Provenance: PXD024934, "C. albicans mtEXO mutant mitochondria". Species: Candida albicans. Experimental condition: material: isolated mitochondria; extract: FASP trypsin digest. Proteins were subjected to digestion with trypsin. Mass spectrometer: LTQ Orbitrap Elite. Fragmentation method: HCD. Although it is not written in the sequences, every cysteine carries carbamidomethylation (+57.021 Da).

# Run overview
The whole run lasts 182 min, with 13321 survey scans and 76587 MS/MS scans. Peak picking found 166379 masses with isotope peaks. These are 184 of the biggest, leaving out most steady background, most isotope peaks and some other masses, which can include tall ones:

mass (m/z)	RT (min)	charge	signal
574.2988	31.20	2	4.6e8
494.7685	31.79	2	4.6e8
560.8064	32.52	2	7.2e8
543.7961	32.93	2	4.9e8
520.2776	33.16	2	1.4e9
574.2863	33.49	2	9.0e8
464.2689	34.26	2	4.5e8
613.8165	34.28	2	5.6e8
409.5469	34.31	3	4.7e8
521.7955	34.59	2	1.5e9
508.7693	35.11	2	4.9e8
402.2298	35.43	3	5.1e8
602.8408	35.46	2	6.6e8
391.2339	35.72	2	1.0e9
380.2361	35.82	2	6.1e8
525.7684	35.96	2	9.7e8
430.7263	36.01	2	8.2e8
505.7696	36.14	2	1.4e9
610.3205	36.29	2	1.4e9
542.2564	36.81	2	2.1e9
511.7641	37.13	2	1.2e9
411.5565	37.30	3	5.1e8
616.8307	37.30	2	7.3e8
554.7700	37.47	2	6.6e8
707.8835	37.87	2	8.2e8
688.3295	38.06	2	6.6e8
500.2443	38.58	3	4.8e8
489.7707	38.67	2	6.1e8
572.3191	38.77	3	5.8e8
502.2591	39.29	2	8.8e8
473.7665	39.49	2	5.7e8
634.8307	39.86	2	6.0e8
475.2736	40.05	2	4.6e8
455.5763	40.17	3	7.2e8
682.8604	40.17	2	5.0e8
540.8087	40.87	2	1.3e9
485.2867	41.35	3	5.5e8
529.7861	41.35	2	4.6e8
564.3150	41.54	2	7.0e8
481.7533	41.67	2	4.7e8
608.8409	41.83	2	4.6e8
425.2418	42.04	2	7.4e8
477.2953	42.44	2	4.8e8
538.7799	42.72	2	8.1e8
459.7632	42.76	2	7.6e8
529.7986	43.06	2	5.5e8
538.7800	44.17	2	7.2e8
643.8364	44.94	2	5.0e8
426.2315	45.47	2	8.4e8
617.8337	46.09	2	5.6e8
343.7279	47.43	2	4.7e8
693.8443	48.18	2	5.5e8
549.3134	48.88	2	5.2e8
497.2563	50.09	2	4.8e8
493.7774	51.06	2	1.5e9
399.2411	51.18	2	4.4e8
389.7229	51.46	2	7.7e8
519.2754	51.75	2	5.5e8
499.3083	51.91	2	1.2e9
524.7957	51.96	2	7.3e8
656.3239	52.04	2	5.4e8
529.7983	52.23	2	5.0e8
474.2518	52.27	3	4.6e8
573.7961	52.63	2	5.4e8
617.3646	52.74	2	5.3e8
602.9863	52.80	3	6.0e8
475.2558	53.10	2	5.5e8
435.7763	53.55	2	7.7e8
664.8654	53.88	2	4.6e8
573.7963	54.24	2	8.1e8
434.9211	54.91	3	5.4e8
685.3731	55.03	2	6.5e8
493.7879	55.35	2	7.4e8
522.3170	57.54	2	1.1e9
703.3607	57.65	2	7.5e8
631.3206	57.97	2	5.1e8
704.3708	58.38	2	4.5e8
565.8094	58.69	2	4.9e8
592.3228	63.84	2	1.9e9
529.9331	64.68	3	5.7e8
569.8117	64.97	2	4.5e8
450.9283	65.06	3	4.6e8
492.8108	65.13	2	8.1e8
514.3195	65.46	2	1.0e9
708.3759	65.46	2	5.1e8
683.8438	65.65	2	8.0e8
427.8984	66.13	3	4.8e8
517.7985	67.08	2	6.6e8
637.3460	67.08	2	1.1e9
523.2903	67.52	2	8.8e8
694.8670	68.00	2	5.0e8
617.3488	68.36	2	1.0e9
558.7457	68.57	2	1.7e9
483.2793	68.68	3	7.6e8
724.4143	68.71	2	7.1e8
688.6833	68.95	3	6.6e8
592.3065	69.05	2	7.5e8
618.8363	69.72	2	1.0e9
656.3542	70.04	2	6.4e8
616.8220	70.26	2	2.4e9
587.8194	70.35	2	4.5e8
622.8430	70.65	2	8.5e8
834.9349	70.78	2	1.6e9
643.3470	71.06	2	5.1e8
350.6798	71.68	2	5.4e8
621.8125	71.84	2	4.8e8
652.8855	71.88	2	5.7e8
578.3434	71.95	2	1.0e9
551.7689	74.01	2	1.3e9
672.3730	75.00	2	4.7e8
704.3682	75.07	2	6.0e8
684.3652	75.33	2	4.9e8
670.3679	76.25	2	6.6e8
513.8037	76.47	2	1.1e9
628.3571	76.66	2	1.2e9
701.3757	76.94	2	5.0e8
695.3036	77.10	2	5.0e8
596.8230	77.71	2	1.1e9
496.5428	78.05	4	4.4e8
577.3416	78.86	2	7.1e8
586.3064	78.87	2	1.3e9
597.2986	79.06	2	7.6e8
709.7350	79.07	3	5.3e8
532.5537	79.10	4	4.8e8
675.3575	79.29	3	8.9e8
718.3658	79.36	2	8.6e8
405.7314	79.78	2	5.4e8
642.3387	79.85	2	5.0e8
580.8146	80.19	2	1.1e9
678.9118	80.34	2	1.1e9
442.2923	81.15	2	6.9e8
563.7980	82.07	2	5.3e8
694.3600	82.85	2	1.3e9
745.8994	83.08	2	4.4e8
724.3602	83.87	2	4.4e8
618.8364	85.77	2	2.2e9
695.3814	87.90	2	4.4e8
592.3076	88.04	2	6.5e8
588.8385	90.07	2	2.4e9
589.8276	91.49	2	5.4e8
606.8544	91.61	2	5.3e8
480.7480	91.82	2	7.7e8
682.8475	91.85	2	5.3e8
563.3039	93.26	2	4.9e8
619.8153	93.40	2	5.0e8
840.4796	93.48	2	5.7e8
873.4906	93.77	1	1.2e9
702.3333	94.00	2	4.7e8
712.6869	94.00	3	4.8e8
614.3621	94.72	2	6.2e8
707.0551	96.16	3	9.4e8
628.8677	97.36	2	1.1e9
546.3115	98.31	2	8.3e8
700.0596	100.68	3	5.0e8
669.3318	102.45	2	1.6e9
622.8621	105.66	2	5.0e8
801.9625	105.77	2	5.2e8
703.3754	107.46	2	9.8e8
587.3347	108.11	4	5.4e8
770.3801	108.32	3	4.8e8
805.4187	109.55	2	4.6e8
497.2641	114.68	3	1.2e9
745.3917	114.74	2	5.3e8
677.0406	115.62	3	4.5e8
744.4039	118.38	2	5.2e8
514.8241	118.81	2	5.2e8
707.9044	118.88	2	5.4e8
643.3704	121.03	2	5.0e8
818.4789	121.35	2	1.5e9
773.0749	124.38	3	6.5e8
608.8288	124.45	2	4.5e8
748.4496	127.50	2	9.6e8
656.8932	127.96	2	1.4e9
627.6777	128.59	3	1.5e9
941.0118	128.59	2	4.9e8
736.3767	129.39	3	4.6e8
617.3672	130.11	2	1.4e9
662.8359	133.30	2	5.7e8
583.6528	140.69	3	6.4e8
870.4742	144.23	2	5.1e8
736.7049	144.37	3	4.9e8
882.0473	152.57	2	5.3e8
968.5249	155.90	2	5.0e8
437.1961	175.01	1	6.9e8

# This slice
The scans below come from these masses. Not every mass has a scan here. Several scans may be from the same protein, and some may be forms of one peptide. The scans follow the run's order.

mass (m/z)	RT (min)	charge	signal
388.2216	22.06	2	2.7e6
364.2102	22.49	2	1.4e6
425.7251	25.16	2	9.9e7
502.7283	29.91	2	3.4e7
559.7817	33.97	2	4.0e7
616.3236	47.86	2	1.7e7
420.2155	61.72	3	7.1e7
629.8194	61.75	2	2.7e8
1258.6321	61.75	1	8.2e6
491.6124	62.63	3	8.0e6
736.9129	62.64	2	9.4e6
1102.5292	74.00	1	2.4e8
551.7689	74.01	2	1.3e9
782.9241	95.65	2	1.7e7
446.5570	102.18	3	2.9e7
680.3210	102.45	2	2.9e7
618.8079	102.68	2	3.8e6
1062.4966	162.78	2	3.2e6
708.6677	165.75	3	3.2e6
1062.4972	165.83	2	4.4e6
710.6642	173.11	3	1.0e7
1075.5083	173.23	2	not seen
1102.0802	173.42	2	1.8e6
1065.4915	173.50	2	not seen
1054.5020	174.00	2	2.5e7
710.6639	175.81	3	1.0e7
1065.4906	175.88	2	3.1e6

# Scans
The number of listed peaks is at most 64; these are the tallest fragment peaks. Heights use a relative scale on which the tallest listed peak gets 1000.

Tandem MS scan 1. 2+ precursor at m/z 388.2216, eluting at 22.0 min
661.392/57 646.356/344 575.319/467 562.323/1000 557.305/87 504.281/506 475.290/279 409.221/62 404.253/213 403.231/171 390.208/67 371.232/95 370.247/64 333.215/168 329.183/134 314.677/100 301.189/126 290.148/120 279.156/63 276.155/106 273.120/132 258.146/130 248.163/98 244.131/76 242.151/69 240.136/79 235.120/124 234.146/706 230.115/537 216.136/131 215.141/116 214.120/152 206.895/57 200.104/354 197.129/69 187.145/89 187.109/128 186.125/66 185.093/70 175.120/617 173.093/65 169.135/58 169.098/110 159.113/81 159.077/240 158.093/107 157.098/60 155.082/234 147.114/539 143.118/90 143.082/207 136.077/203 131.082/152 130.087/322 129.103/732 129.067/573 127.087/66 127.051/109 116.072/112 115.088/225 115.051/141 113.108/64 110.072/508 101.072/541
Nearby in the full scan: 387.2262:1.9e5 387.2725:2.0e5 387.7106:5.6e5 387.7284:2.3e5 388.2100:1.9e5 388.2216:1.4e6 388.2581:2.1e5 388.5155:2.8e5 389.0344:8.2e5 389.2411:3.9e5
Sequences that fit:
#1 GGVSAAVSK (confidence 99%)
Fragment matches: 115.05: b2 | 129.10: y1-H2O | 130.09: y1-NH3 | 147.11: y1 | 186.13: a3 | 214.12: b3 | 216.14: y2-H2O | 230.12: SAA internal | 234.15: y2 | 240.14: VSA-H2O internal | 242.15: AAV internal | 244.13: GVS internal | 258.15: VSA internal | 329.18: VSAA internal | 333.22: y3 | 404.25: y4 | 475.29: y5 | 562.32: y6 | 661.39: y7

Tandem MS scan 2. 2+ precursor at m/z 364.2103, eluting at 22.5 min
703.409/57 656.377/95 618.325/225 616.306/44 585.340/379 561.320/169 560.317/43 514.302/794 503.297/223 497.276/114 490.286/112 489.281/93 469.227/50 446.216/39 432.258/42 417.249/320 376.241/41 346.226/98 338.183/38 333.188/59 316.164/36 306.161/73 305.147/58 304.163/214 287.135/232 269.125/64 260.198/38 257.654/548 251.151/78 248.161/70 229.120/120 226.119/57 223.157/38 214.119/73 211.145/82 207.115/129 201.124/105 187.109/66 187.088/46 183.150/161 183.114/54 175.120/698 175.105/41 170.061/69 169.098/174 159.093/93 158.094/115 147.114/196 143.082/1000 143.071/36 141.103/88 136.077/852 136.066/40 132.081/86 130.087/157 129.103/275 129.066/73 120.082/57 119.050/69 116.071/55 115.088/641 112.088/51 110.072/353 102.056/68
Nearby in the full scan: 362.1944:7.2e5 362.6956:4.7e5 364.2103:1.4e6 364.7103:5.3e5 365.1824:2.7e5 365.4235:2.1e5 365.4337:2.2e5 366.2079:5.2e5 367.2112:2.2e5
Sequences that fit:
#1 AAAPIER (confidence 99%)
Fragment matches: 102.06: immonium E | 112.09: immonium R-NH3 | 115.09: a2 | 141.10: AP-CO internal | 143.08: b2 | 158.09: y1-NH3 | 169.10: AP internal | 175.12: y1 | 183.15: PI-CO internal | 211.15: PI internal | 214.12: b3 | 257.65: y4^2+ | 287.14: y2-NH3 | 304.16: y2 | 417.25: y3 | 497.28: y4-NH3 | 514.30: y4 | 585.34: y5 | 656.38: y6

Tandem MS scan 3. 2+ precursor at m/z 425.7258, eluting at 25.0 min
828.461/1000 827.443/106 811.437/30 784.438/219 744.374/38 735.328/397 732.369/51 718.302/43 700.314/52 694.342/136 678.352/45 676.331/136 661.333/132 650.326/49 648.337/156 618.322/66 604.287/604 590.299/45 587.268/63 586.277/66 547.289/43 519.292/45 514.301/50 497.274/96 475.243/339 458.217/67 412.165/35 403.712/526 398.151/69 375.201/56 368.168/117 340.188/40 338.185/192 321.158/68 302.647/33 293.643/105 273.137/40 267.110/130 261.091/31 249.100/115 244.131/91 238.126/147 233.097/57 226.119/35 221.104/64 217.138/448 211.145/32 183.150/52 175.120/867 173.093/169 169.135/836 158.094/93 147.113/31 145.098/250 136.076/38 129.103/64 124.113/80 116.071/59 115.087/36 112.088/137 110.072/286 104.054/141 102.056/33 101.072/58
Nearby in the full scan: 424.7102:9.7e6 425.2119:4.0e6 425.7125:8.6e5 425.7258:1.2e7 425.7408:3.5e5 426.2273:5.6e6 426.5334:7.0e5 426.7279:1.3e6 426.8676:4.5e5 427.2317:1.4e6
Sequences that fit: no reliable match

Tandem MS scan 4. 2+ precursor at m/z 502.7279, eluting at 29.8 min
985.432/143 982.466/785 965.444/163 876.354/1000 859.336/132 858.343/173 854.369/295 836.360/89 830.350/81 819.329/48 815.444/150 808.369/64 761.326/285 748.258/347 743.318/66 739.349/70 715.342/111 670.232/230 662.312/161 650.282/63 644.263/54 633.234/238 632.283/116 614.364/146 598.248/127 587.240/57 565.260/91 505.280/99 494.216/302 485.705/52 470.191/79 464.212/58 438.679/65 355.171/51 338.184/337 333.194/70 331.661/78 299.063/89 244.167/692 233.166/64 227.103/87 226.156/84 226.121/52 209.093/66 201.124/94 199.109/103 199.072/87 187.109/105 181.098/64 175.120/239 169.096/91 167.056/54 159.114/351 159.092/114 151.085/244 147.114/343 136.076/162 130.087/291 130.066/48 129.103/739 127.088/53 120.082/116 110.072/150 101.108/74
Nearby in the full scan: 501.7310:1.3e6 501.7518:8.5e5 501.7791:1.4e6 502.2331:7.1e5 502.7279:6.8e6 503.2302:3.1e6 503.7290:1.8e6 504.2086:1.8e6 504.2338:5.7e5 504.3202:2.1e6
Sequences that fit: no confident match

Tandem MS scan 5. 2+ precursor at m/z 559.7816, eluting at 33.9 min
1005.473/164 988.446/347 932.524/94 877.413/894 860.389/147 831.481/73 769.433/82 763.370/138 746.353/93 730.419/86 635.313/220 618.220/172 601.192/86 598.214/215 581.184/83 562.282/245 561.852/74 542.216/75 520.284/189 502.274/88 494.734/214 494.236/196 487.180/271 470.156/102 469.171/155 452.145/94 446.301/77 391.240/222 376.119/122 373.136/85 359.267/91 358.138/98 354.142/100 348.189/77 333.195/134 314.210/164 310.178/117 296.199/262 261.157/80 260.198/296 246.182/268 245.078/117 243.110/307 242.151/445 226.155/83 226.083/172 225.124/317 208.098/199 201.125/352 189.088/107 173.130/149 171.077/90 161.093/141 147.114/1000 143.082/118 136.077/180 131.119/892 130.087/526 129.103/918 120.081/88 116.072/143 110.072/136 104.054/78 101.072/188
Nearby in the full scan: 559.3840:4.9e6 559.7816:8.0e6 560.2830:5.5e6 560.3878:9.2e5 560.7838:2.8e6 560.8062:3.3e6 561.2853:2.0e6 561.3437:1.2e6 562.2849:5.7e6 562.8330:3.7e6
Sequences that fit:
#1 IQNQDEMIK (confidence 99%)
Fragment matches: 101.07: immonium Q | 104.05: immonium M | 129.10: y1-H2O | 130.09: y1-NH3 | 147.11: y1 | 225.12: b2-NH3 | 242.15: b2 | 260.20: y2 | 358.14: NQD internal | 373.14: QDE internal | 376.12: DEM internal | 391.24: y3 | 487.18: NQDE internal | 494.24: y8-H2O^2+ | 494.73: y8-H2O^2+ iso1 | 502.27: y4-H2O | 520.28: y4 | 635.31: y5 | 763.37: y6 | 860.39: y7-NH3 | 877.41: y7 | 988.45: y8-NH3 | 1005.47: y8

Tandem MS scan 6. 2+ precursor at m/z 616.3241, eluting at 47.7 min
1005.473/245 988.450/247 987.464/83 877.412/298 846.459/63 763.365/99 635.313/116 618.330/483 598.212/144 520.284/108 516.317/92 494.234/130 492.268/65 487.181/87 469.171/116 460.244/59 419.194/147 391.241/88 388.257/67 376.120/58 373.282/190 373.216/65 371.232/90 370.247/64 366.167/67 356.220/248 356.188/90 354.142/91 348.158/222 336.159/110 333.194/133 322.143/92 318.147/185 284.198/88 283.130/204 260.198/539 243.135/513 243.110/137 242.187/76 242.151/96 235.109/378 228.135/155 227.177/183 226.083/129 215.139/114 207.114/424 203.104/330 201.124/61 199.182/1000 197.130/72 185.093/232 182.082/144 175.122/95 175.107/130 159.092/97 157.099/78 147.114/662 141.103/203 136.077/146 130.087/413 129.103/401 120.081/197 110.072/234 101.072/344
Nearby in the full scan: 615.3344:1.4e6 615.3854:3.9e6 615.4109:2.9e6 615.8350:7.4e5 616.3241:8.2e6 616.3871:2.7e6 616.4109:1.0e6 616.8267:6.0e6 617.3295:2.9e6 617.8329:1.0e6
Against scan 5, the neutral mass is about 113.09 Da heavier. Recurring here: that scan's y1, y2, y3, y4, y5, y6, y7 and y8.
Sequences that fit:
#1 LIQNQDEMIK (confidence 99%)
Fragment matches: 101.07: immonium Q | 129.10: y1-H2O | 130.09: y1-NH3 | 147.11: y1 | 199.18: a2 | 227.18: b2 | 242.19: y2-H2O | 260.20: y2 | 376.12: DEM internal | 391.24: y3 | 487.18: NQDE internal | 494.23: y8-H2O^2+ | 520.28: y4 | 635.31: y5 | 763.37: y6 | 877.41: y7 | 987.46: y8-H2O | 988.45: y8-NH3 | 1005.47: y8

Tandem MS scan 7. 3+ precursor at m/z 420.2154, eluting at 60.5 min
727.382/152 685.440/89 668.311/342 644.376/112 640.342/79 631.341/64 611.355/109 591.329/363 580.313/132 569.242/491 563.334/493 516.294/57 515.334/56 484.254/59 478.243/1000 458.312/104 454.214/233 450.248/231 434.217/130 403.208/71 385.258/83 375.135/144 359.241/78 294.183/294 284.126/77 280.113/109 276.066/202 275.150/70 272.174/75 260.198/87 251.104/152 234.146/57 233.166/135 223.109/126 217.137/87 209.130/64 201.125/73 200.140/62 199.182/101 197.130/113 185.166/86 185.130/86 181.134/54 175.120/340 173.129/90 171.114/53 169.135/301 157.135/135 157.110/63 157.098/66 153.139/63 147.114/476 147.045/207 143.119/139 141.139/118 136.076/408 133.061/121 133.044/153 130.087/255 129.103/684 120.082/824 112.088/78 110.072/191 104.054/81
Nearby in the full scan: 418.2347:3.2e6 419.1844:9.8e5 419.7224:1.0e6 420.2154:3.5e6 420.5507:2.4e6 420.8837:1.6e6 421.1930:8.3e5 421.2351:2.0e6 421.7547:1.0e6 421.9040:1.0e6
Sequences that fit:
#1 RYTGIVDCFK (confidence 99%)
Fragment matches: 112.09: immonium R-NH3 | 120.08: immonium F | 129.10: y1-H2O | 130.09: y1-NH3 | 133.04: immonium C(cam) | 136.08: immonium Y | 143.12: GI-CO internal | 147.11: y1 | 171.11: GI internal | 276.07: DC internal | 294.18: y2 | 375.14: VDC internal | 450.25: a4 | 454.21: y3 | 478.24: b4 | 563.33: a5 | 569.24: y4 | 591.33: b5 | 668.31: y5

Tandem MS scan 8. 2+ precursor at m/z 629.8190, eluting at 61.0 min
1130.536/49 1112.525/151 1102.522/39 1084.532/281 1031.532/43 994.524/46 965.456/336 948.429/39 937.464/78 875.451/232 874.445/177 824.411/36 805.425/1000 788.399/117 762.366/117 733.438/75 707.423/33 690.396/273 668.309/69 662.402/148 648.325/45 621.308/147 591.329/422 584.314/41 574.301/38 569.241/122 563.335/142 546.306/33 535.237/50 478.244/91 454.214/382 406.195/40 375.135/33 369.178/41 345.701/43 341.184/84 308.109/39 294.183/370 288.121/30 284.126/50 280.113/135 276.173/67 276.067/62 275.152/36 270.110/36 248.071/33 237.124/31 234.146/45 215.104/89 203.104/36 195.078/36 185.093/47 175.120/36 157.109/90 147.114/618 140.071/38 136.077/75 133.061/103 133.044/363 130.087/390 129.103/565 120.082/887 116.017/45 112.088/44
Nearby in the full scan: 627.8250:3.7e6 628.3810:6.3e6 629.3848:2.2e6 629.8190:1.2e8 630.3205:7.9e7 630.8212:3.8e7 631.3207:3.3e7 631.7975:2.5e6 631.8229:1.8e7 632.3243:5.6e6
Same neutral mass as scan 7, at another charge. The peaks in common include that scan's b4, b5, y1, y2, y3, y4 and y5.
Sequences that fit:
#1 RYTGIVDCFK (confidence 99%)
Fragment matches: 112.09: immonium R-NH3 | 120.08: immonium F | 129.10: y1-H2O | 130.09: y1-NH3 | 133.04: immonium C(cam) | 136.08: immonium Y | 147.11: y1 | 215.10: VD internal | 248.07: DC-CO internal | 276.07: DC internal | 276.17: y2-H2O | 280.11: CF-CO internal | 294.18: y2 | 308.11: CF internal | 345.70: b6^2+ | 375.14: VDC internal | 454.21: y3 | 478.24: b4 | 563.34: a5 | 569.24: y4 | 574.30: b5-NH3 | 591.33: b5 | 621.31: precursor-NH3^2+ | 662.40: a6 | 668.31: y5 | 690.40: b6 | 788.40: b7-NH3 | 805.43: b7 | 937.46: a8 | 948.43: b8-NH3 | 965.46: b8 | 1084.53: a9 | 1102.52: y9 | 1112.53: b9

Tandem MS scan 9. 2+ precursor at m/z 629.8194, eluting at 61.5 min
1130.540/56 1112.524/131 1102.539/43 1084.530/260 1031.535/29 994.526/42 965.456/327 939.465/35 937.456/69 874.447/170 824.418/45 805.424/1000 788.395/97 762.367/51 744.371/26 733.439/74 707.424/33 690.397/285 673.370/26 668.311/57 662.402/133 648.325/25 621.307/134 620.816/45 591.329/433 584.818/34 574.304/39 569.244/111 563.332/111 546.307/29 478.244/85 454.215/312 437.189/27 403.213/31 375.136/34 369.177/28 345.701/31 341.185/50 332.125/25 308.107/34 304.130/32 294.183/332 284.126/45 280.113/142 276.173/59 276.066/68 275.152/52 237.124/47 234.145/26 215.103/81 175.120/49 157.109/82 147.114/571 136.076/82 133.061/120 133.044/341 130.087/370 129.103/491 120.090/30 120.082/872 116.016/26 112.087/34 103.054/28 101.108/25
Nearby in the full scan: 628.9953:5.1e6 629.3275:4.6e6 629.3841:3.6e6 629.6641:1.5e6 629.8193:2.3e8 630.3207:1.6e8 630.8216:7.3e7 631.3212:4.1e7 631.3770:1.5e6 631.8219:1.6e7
Same neutral mass as scan 7, at another charge. Shared peaks include scan 7's b4, b5, y1, y2, y3, y4 and y5.
Sequences that fit:
#1 RYTGIVDCFK (confidence 99%)
Fragment matches: 101.11: immonium K | 112.09: immonium R-NH3 | 120.08: immonium F | 129.10: y1-H2O | 130.09: y1-NH3 | 133.04: immonium C(cam) | 136.08: immonium Y | 147.11: y1 | 215.10: VD internal | 276.07: DC internal | 276.17: y2-H2O | 280.11: CF-CO internal | 294.18: y2 | 308.11: CF internal | 345.70: b6^2+ | 375.14: VDC internal | 403.21: b7^2+ | 437.19: y3-NH3 | 454.22: y3 | 478.24: b4 | 563.33: a5 | 569.24: y4 | 574.30: b5-NH3 | 591.33: b5 | 620.82: precursor-H2O^2+ | 621.31: precursor-NH3^2+ | 662.40: a6 | 668.31: y5 | 673.37: b6-NH3 | 690.40: b6 | 788.40: b7-NH3 | 805.42: b7 | 937.46: a8 | 939.47: y8 | 965.46: b8 | 1084.53: a9 | 1102.54: y9 | 1112.52: b9

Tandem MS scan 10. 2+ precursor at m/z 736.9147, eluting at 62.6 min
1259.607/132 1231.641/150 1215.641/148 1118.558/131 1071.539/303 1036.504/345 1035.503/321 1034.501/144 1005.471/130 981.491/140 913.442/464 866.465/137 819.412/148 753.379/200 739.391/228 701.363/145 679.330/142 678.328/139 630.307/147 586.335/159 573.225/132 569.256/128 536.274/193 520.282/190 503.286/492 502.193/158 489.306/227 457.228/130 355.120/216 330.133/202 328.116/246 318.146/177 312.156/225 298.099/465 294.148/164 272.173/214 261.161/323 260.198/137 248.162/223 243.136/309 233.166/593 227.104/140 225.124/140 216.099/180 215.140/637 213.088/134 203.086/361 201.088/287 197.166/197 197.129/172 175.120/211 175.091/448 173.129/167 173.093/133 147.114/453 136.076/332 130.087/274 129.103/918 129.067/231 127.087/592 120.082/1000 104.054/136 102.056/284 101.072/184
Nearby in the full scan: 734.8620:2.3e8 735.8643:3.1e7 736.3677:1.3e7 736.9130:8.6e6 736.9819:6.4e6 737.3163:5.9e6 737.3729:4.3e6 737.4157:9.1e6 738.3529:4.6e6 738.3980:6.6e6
Compared with scan 6, the neutral mass is about 241.18 Da heavier. The peaks in common include that scan's y1, y2, y4 and y8.
Sequences that fit:
#1 KLLIQNQDEMIK (confidence 90%)
Fragment matches: 101.07: immonium Q | 102.06: immonium E | 104.05: immonium M | 129.10: y1-H2O | 130.09: y1-NH3 | 147.11: y1 | 260.20: y2 | 520.28: y4 | 1005.47: y8 | 1118.56: y9 | 1231.64: y10

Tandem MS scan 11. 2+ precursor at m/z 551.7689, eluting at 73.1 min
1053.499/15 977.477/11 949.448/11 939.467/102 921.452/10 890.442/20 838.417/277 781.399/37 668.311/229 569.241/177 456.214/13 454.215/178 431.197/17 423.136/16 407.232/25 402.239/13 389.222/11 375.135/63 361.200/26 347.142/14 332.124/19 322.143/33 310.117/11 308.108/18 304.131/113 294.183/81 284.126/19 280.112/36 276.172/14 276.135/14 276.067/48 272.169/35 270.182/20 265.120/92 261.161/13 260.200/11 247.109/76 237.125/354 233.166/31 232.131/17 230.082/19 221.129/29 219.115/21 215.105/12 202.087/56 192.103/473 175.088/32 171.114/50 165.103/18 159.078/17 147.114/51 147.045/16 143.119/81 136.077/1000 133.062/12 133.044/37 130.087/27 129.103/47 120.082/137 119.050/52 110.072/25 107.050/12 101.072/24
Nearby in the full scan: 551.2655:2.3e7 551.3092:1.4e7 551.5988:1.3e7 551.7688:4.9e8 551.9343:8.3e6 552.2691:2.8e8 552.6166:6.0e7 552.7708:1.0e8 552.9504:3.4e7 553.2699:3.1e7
Against scan 8, this peptide measures about 156.10 Da lighter. The peaks in common include that scan's y1, y2, y3, y4 and y5. Moved by the same mass: scan 8's b4 to 322.14 (b3 here).
Sequences that fit:
#1 YTGIVDCFK (confidence 99%)
Fragment matches: 120.08: immonium F | 129.10: y1-H2O | 130.09: y1-NH3 | 133.04: immonium C(cam) | 136.08: immonium Y | 143.12: GI-CO internal | 147.11: y1 | 159.08: TG internal | 171.11: GI internal | 215.11: VD internal | 237.13: a2 | 247.11: b2-H2O | 265.12: b2 | 270.18: GIV internal | 276.07: DC internal | 276.17: y2-H2O | 280.11: CF-CO internal | 294.18: y2 | 304.13: b3-H2O | 308.11: CF internal | 322.14: b3 | 375.14: VDC internal | 423.14: DCF internal | 454.22: y3 | 569.24: y4 | 668.31: y5 | 781.40: y6 | 838.42: y7 | 921.45: y8-H2O | 939.47: y8

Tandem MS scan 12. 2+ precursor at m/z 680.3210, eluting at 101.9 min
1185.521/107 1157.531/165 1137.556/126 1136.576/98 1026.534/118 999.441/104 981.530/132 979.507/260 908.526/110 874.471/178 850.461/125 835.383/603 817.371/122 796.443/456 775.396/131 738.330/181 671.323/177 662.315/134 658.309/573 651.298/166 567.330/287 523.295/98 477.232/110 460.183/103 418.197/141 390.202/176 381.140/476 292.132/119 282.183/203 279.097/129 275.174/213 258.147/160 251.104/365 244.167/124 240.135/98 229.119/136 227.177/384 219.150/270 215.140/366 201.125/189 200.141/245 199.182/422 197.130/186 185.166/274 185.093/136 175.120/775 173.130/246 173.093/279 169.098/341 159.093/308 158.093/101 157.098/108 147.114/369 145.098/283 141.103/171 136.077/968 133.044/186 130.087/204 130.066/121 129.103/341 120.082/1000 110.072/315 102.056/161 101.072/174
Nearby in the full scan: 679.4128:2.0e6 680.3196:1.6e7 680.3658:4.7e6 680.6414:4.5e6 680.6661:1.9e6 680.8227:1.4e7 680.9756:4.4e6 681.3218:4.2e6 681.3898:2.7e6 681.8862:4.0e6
Sequences that fit:
#1 TAADEGVVSFWR with a sodium ion in place of a proton (+21.982 Da); the site is not settled (confidence 40%)
Fragment matches: 102.06: immonium E | 120.08: immonium F | 145.10: a2 | 158.09: y1-NH3 | 159.09: immonium W | 173.09: b2 | 175.12: y1 | 381.14: b4 | 671.32: precursor-H2O^2+ | 850.46: y7 | 979.51: y8 | 999.44: b10 | 1157.53: a11 | 1185.52: b11

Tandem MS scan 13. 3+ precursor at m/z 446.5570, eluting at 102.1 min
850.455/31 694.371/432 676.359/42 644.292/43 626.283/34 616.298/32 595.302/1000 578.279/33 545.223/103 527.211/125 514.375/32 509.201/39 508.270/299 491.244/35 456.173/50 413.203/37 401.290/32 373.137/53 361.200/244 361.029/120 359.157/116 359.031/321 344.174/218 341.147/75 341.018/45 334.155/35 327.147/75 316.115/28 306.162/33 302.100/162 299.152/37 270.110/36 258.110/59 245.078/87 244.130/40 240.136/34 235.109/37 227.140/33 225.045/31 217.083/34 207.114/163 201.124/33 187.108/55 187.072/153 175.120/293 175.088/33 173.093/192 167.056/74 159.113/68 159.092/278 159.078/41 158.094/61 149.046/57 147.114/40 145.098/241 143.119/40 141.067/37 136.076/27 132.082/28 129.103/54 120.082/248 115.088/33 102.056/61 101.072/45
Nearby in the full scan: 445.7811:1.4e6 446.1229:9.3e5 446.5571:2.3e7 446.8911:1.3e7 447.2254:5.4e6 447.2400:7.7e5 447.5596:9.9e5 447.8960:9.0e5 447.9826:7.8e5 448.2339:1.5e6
Sequences that fit:
#1 TAADEGVVSFWR (confidence 99%)
Fragment matches: 102.06: immonium E | 120.08: immonium F | 145.10: a2 | 158.09: y1-NH3 | 159.08: AD-CO internal | 159.09: immonium W | 159.11: VS-CO internal | 173.09: b2 | 175.12: y1 | 187.07: AD internal | 187.11: VS internal | 207.11: SF-CO internal | 217.08: DE-CO internal | 235.11: SF internal | 244.13: b3 | 245.08: DE internal | 258.11: AAD internal | 302.10: DEG internal | 306.16: FW-CO internal | 316.12: ADE internal | 334.16: FW internal | 341.15: b4-H2O | 344.17: y2-NH3 | 359.16: b4 | 361.20: y2 | 373.14: ADEG internal | 491.24: y3-NH3 | 508.27: y3 | 527.21: b6-H2O | 545.22: b6 | 578.28: y4-NH3 | 595.30: y4 | 616.30: a7 | 626.28: b7-H2O | 644.29: b7 | 676.36: y5-H2O | 694.37: y5 | 850.46: y7

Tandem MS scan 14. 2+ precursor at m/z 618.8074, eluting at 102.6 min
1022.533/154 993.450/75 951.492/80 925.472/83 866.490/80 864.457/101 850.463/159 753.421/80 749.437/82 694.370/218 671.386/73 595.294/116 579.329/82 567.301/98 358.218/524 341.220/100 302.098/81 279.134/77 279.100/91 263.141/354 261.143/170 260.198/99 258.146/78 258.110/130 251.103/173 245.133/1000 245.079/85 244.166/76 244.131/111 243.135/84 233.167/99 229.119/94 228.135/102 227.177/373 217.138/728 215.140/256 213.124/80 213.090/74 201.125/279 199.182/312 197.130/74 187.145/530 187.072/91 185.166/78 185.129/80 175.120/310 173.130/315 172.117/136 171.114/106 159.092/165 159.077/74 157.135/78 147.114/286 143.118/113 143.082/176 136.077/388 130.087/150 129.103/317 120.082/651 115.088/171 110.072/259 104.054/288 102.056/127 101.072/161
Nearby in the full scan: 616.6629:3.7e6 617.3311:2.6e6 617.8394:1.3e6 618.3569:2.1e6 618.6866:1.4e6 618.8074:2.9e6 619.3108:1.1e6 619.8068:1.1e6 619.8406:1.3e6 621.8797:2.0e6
Compared with scan 13, the neutral mass is about 101.05 Da lighter. Recurring here: scan 13's y1, y5 and y7. Moved by the same mass: scan 13's b3 to 143.08 (b2 here), b4 to 258.11 (b3 here).
Sequences that fit:
#1 AADEGVVSFWR (confidence 80%)
Fragment matches: 102.06: immonium E | 115.09: a2 | 120.08: immonium F | 143.08: b2 | 159.09: immonium W | 175.12: y1 | 258.11: b3 | 694.37: y5 | 850.46: y7

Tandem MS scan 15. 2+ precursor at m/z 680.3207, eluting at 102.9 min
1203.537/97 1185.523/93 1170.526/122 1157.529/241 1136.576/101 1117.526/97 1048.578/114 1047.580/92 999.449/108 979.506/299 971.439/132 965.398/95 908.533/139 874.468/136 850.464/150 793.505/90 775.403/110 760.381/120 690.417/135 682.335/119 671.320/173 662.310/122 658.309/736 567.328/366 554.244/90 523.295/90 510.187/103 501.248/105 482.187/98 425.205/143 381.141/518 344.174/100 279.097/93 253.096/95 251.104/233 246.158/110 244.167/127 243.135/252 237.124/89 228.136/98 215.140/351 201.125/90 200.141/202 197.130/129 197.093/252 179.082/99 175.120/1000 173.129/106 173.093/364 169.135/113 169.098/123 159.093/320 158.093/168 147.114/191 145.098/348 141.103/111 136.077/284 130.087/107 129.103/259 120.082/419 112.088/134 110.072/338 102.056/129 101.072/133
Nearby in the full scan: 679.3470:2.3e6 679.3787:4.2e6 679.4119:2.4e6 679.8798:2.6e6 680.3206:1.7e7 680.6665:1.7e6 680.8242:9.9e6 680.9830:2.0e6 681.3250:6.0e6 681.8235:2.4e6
Sequences that fit:
#1 TAADEGVVSFWR, carrying a sodium ion in place of a proton (+21.982 Da) at an undetermined site (confidence 40%)
Fragment matches: 102.06: immonium E | 112.09: immonium R-NH3 | 120.08: immonium F | 145.10: a2 | 158.09: y1-NH3 | 159.09: immonium W | 173.09: b2 | 175.12: y1 | 344.17: y2-NH3 | 381.14: b4 | 482.19: a5 | 510.19: b5 | 671.32: precursor-H2O^2+ | 850.46: y7 | 979.51: y8 | 999.45: b10 | 1157.53: a11 | 1170.53: y10-NH3 | 1185.52: b11

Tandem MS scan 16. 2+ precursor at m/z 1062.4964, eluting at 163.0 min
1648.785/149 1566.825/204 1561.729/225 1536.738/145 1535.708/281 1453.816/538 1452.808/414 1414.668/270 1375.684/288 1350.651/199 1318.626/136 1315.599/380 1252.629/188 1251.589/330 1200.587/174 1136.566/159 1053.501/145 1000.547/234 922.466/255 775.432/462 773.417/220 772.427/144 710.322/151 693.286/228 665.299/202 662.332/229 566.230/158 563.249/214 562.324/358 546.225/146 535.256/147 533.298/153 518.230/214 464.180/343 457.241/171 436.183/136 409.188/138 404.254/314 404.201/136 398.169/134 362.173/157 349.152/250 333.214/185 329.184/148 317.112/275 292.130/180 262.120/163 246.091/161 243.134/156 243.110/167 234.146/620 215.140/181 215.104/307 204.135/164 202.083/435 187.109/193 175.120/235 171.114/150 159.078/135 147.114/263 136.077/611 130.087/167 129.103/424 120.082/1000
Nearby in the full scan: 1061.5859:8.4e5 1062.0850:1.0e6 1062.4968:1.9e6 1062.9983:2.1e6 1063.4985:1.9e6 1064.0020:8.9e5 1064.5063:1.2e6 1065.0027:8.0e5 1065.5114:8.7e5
Against scan 1, the neutral mass is about 1348.55 Da heavier. Recurring here: that scan's y1, y2, y3, y4 and y6.
Sequences that fit:
#1 VDSNFFVDFMM[Oxidation]GGVSAAVSK (confidence 95%)
Fragment matches: 120.08: immonium F | 129.10: y1-H2O | 130.09: y1-NH3 | 147.11: y1 | 187.11: a2 | 215.10: b2 | 234.15: y2 | 317.11: DSN internal | 329.18: VSAA internal | 333.21: y3 | 349.15: SNF internal | 362.17: FVD internal | 398.17: b4-H2O | 404.25: y4 | 409.19: NFF internal | 464.18: DSNF internal | 535.26: a5 | 546.23: b5-NH3 | 562.32: y6 | 563.25: b5 | 693.29: b6-NH3 | 710.32: b6 | 775.43: y9 | 922.47: y10 | 1053.50: y11 | 1200.59: y12 | 1315.60: y13 | 1414.67: y14 | 1561.73: y15

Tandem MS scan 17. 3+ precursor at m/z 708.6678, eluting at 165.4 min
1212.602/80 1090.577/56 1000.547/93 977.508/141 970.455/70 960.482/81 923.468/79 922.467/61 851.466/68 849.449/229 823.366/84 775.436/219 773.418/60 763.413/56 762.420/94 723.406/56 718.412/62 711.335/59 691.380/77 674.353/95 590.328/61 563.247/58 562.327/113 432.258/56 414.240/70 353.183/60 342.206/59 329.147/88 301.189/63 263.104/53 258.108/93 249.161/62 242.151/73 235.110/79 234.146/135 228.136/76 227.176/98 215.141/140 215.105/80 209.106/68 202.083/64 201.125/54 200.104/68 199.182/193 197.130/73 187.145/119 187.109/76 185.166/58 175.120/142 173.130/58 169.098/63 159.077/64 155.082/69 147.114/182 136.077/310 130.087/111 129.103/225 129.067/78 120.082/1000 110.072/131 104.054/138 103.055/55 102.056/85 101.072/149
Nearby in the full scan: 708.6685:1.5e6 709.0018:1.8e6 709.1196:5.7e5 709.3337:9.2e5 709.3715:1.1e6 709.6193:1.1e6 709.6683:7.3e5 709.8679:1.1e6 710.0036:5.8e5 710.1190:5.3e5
The same neutral mass as scan 16, at another charge, but 2 min later. Recurring here: that scan's b2, b5, y1, y2, y6, y9 and y10.
Sequences that fit:
#1 VDSNFFVDFMM[Oxidation]GGVSAAVSK (confidence 85%)
#2 VDSNFFVDFM[Oxidation]MGGVSAAVSK (confidence 5%)
Localization is not certain.
Fragment matches, taking the likeliest candidate: 104.05: immonium M | 120.08: immonium F | 129.10: y1-H2O | 130.09: y1-NH3 | 147.11: y1 | 187.11: a2 | 215.11: b2 | 234.15: y2 | 242.15: AAV internal | 562.33: y6 | 563.25: b5 | 718.41: y8 | 775.44: y9 | 922.47: y10

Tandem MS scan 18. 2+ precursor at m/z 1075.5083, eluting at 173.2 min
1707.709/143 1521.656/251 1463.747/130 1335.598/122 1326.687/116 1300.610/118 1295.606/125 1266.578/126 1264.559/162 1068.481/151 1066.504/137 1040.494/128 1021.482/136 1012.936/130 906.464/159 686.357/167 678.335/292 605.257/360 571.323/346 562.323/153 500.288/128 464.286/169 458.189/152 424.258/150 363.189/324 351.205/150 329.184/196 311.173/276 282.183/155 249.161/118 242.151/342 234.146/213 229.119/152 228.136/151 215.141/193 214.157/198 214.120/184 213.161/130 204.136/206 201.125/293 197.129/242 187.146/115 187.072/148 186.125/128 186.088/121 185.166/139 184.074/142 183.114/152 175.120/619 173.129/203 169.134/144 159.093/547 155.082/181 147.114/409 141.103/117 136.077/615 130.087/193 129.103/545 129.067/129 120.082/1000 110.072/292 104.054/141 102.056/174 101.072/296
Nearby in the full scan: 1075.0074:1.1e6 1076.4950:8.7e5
Sequences that fit:
#1 QLSLWGEANEDDISDITDK isolated at M+1 (confidence 90%)
Fragment matches: 101.07: a1 | 102.06: immonium E | 129.10: y1-H2O | 130.09: y1-NH3 | 147.11: y1 | 159.09: immonium W | 214.16: a2 | 242.15: b2 | 311.17: b3-H2O | 329.18: b3 | 363.19: y3 | 424.26: b4-H2O | 500.29: LSLW internal | 678.34: y6 | 1021.48: y9 | 1066.50: precursor-NH3^2+ | 1264.56: y11 | 1335.60: y12 | 1521.66: y14

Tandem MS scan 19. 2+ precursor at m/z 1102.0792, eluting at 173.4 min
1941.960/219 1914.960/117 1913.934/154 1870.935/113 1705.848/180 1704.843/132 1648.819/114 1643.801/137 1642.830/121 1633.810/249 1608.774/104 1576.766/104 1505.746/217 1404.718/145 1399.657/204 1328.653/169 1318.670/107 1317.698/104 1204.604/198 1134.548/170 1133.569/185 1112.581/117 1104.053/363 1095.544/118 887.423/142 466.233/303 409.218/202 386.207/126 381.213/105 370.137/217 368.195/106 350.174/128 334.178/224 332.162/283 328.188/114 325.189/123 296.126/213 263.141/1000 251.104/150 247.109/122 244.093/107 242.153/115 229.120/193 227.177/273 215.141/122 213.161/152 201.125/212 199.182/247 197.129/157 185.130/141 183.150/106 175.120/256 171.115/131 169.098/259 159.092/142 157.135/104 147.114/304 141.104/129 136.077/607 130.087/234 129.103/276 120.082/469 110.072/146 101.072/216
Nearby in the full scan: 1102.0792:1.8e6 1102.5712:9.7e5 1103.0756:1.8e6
Sequences that fit:
#1 LASGGLAGATSLAFVYSLDYAR (confidence 99%)
Fragment matches: 120.08: immonium F | 136.08: immonium Y | 157.14: a2 | 175.12: y1 | 185.13: b2 | 242.15: GLA internal | 332.16: VYS-H2O internal | 350.17: VYS internal | 368.20: b5-H2O | 386.21: b5 | 409.22: y3 | 887.42: y7 | 1133.57: y9 | 1204.60: y10 | 1317.70: y11 | 1404.72: y12 | 1505.75: y13 | 1633.81: y15 | 1704.84: y16 | 1705.85: y16 iso1 | 1914.96: y19-NH3

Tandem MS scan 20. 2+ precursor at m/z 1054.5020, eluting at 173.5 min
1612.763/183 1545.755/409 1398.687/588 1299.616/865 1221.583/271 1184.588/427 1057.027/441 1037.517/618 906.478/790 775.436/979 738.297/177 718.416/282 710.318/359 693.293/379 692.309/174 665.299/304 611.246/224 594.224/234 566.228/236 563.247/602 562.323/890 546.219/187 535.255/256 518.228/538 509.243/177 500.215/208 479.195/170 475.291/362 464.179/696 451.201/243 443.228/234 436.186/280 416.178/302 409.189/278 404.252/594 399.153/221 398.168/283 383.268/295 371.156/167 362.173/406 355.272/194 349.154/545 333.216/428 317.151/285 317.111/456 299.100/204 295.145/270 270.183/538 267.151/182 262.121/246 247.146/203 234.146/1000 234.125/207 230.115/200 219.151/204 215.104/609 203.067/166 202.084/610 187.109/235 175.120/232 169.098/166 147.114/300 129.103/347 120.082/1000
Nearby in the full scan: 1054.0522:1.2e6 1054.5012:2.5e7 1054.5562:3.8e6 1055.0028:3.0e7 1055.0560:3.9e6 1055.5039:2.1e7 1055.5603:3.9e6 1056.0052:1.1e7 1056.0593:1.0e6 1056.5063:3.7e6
Relative to scan 16, this peptide measures about 15.99 Da lighter. The peaks in common include scan 16's b5, b6, y1, y2, y3, y4, y6 and y9. Moved by the same mass: that scan's y10 to 906.48, y11 to 1037.52, y12 to 1184.59, y13 to 1299.62, y14 to 1398.69.
Sequences that fit:
#1 VDSNFFVDFMMGGVSAAVSK (confidence 99%)
Fragment matches: 120.08: immonium F | 129.10: y1-H2O | 147.11: y1 | 187.11: a2 | 202.08: SN internal | 203.07: DS internal | 215.10: b2 | 219.15: FV-CO internal | 230.12: SAA internal | 234.13: NF-CO internal | 234.15: y2 | 247.15: FV internal | 262.12: NF internal | 267.15: FF-CO internal | 295.15: FF internal | 299.10: DSN-H2O internal | 317.11: DSN internal | 333.22: y3 | 349.15: SNF internal | 362.17: FVD internal | 398.17: b4-H2O | 399.15: b4-NH3 | 404.25: y4 | 409.19: NFF internal | 416.18: b4 | 464.18: DSNF internal | 475.29: y5 | 509.24: FFVD internal | 535.26: a5 | 546.22: b5-NH3 | 562.32: y6 | 563.25: b5 | 692.31: b6-H2O | 693.29: b6-NH3 | 710.32: b6 | 718.42: y8 | 775.44: y9 | 906.48: y10 | 1037.52: y11 | 1184.59: y12 | 1299.62: y13 | 1398.69: y14 | 1545.76: y15

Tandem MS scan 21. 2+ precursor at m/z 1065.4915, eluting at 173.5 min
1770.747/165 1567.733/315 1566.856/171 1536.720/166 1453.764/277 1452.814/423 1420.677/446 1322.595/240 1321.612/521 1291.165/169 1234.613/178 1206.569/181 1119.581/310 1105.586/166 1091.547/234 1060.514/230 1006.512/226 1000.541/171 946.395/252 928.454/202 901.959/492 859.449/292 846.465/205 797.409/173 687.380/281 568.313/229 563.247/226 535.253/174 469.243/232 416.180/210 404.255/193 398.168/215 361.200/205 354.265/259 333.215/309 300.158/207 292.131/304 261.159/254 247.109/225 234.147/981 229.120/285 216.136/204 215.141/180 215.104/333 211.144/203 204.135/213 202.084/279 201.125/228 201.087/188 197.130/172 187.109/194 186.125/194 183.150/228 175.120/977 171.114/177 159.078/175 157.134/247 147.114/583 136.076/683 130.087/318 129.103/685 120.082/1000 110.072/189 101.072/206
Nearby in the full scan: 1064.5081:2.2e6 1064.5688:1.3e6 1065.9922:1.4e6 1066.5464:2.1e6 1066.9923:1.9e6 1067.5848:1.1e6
Sequences that fit: no confident match

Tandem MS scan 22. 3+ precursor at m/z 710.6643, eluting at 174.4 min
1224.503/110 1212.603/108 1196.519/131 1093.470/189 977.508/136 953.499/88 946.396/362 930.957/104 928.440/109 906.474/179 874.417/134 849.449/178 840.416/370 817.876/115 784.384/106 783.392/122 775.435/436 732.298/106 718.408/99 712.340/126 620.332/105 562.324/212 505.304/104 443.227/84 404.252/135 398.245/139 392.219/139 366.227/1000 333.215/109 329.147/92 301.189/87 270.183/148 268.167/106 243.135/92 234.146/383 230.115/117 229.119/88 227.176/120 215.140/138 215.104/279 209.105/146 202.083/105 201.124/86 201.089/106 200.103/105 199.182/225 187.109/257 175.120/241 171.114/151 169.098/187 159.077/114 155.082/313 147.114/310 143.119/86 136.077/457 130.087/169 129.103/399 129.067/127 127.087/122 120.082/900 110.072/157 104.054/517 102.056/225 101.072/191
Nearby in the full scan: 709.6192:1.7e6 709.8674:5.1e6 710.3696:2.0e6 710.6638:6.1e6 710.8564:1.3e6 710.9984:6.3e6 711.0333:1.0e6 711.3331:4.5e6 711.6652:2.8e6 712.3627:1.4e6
Compared with scan 20, this peptide measures about 21.98 Da heavier. The peaks in common include scan 20's y1, y2, y3, y4, y6, y8, y9 and y10.
Sequences that fit:
#1 VDSNFFVDFMMGGVSAAVSK with a sodium ion in place of a proton (+21.982 Da); the site is not settled (confidence 90%)
Fragment matches: 104.05: immonium M | 120.08: immonium F | 129.10: y1-H2O | 130.09: y1-NH3 | 147.11: y1 | 187.11: a2 | 215.10: b2 | 230.12: SAA internal | 234.15: y2 | 333.22: y3 | 404.25: y4 | 562.32: y6 | 718.41: y8 | 775.44: y9 | 906.47: y10 | 946.40: b8 | 1093.47: b9 | 1196.52: a10 | 1224.50: b10

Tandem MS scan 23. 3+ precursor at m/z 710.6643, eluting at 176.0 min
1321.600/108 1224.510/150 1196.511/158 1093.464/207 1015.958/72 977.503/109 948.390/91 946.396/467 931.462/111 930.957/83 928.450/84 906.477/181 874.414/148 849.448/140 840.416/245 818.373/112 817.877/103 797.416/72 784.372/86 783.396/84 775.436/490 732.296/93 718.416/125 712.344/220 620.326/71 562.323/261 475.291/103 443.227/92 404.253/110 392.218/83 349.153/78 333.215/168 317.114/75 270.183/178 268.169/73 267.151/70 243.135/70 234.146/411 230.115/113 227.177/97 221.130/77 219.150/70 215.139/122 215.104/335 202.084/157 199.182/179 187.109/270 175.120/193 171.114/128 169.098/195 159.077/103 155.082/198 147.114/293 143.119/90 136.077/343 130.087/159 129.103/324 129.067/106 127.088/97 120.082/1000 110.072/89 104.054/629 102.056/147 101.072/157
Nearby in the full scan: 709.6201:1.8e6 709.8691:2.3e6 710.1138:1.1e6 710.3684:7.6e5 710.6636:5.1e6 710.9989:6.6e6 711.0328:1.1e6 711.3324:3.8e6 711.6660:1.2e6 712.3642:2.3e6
Same precursor as scan 22, but 2 min later. Shared peaks include scan 22's y1, y2, y3, y4, y6, y8, y9 and y10.
Sequences that fit:
#1 VDSNFFVDFMMGGVSAAVSK with a sodium ion in place of a proton (+21.982 Da); the site is not settled (confidence 90%)
Fragment matches: 104.05: immonium M | 120.08: immonium F | 129.10: y1-H2O | 130.09: y1-NH3 | 143.12: AV-CO internal | 147.11: y1 | 159.08: SA internal | 171.11: AV internal | 187.11: a2 | 202.08: SN internal | 215.10: b2 | 230.12: SAA internal | 234.15: y2 | 317.11: DSN internal | 333.22: y3 | 349.15: SNF internal | 404.25: y4 | 475.29: y5 | 562.32: y6 | 718.42: y8 | 775.44: y9 | 784.37: y15^2+ | 906.48: y10 | 946.40: b8 | 1015.96: y19^2+ | 1093.46: b9 | 1196.51: a10 | 1224.51: b10 | 1321.60: y13

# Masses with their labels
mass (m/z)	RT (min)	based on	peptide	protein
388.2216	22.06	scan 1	GGVSAAVSK	PET9
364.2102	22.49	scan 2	AAAPIER	PET9
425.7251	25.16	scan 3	not assigned	-
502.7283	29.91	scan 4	not assigned	-
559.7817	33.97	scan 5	IQNQDEMIK	PET9
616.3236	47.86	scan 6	LIQNQDEMIK	PET9
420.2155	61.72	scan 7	RYTGIVDCFK	PET9
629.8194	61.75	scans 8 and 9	RYTGIVDCFK	PET9
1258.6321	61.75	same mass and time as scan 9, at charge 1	RYTGIVDCFK	PET9
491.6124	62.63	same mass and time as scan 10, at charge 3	KLLIQNQDEMIK	PET9
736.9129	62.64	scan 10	KLLIQNQDEMIK	PET9
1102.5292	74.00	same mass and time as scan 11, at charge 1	YTGIVDCFK	PET9
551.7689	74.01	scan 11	YTGIVDCFK	PET9
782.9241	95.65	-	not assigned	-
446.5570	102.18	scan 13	TAADEGVVSFWR	PET9
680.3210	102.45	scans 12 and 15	TAADEGVVSFWR + a sodium ion in place of a proton (+21.982 Da) (site open) (only a guess)	PET9, if the peptide is right
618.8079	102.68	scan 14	AADEGVVSFWR (uncertain)	PET9, if the peptide is right
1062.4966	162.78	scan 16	VDSNFFVDFMM[Oxidation]GGVSAAVSK	PET9
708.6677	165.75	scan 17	VDSNFFVDFMM[Oxidation]GGVSAAVSK (site uncertain)	PET9
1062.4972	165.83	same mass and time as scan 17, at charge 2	VDSNFFVDFMM[Oxidation]GGVSAAVSK (site uncertain)	PET9
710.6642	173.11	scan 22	VDSNFFVDFMMGGVSAAVSK and a sodium ion in place of a proton (+21.982 Da), position not fixed by the fragments	PET9
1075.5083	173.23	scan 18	QLSLWGEANEDDISDITDK isolated at M+1	LSP1
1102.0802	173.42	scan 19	LASGGLAGATSLAFVYSLDYAR	PET9
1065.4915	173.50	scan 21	not assigned	-
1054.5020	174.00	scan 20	VDSNFFVDFMMGGVSAAVSK	PET9
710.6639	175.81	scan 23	VDSNFFVDFMMGGVSAAVSK, carrying a sodium ion in place of a proton (+21.982 Da) at an undetermined site	PET9
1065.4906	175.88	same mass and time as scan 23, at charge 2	VDSNFFVDFMMGGVSAAVSK, carrying a sodium ion in place of a proton (+21.982 Da) at an undetermined site	PET9

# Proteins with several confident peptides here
- Scans 1, 2, 5, 6, 7, 8, 9, 10, 11, 13, 16, 17, 19, 20, 22 and 23: 10 peptides of ADP/ATP translocase (PET9, Q5A516). These scans cover residues 2-21, 23-29, 31-42, 49-58, 60-71 and 114-135 of its 301 residues. Scans 12, 14 and 15 may belong here too.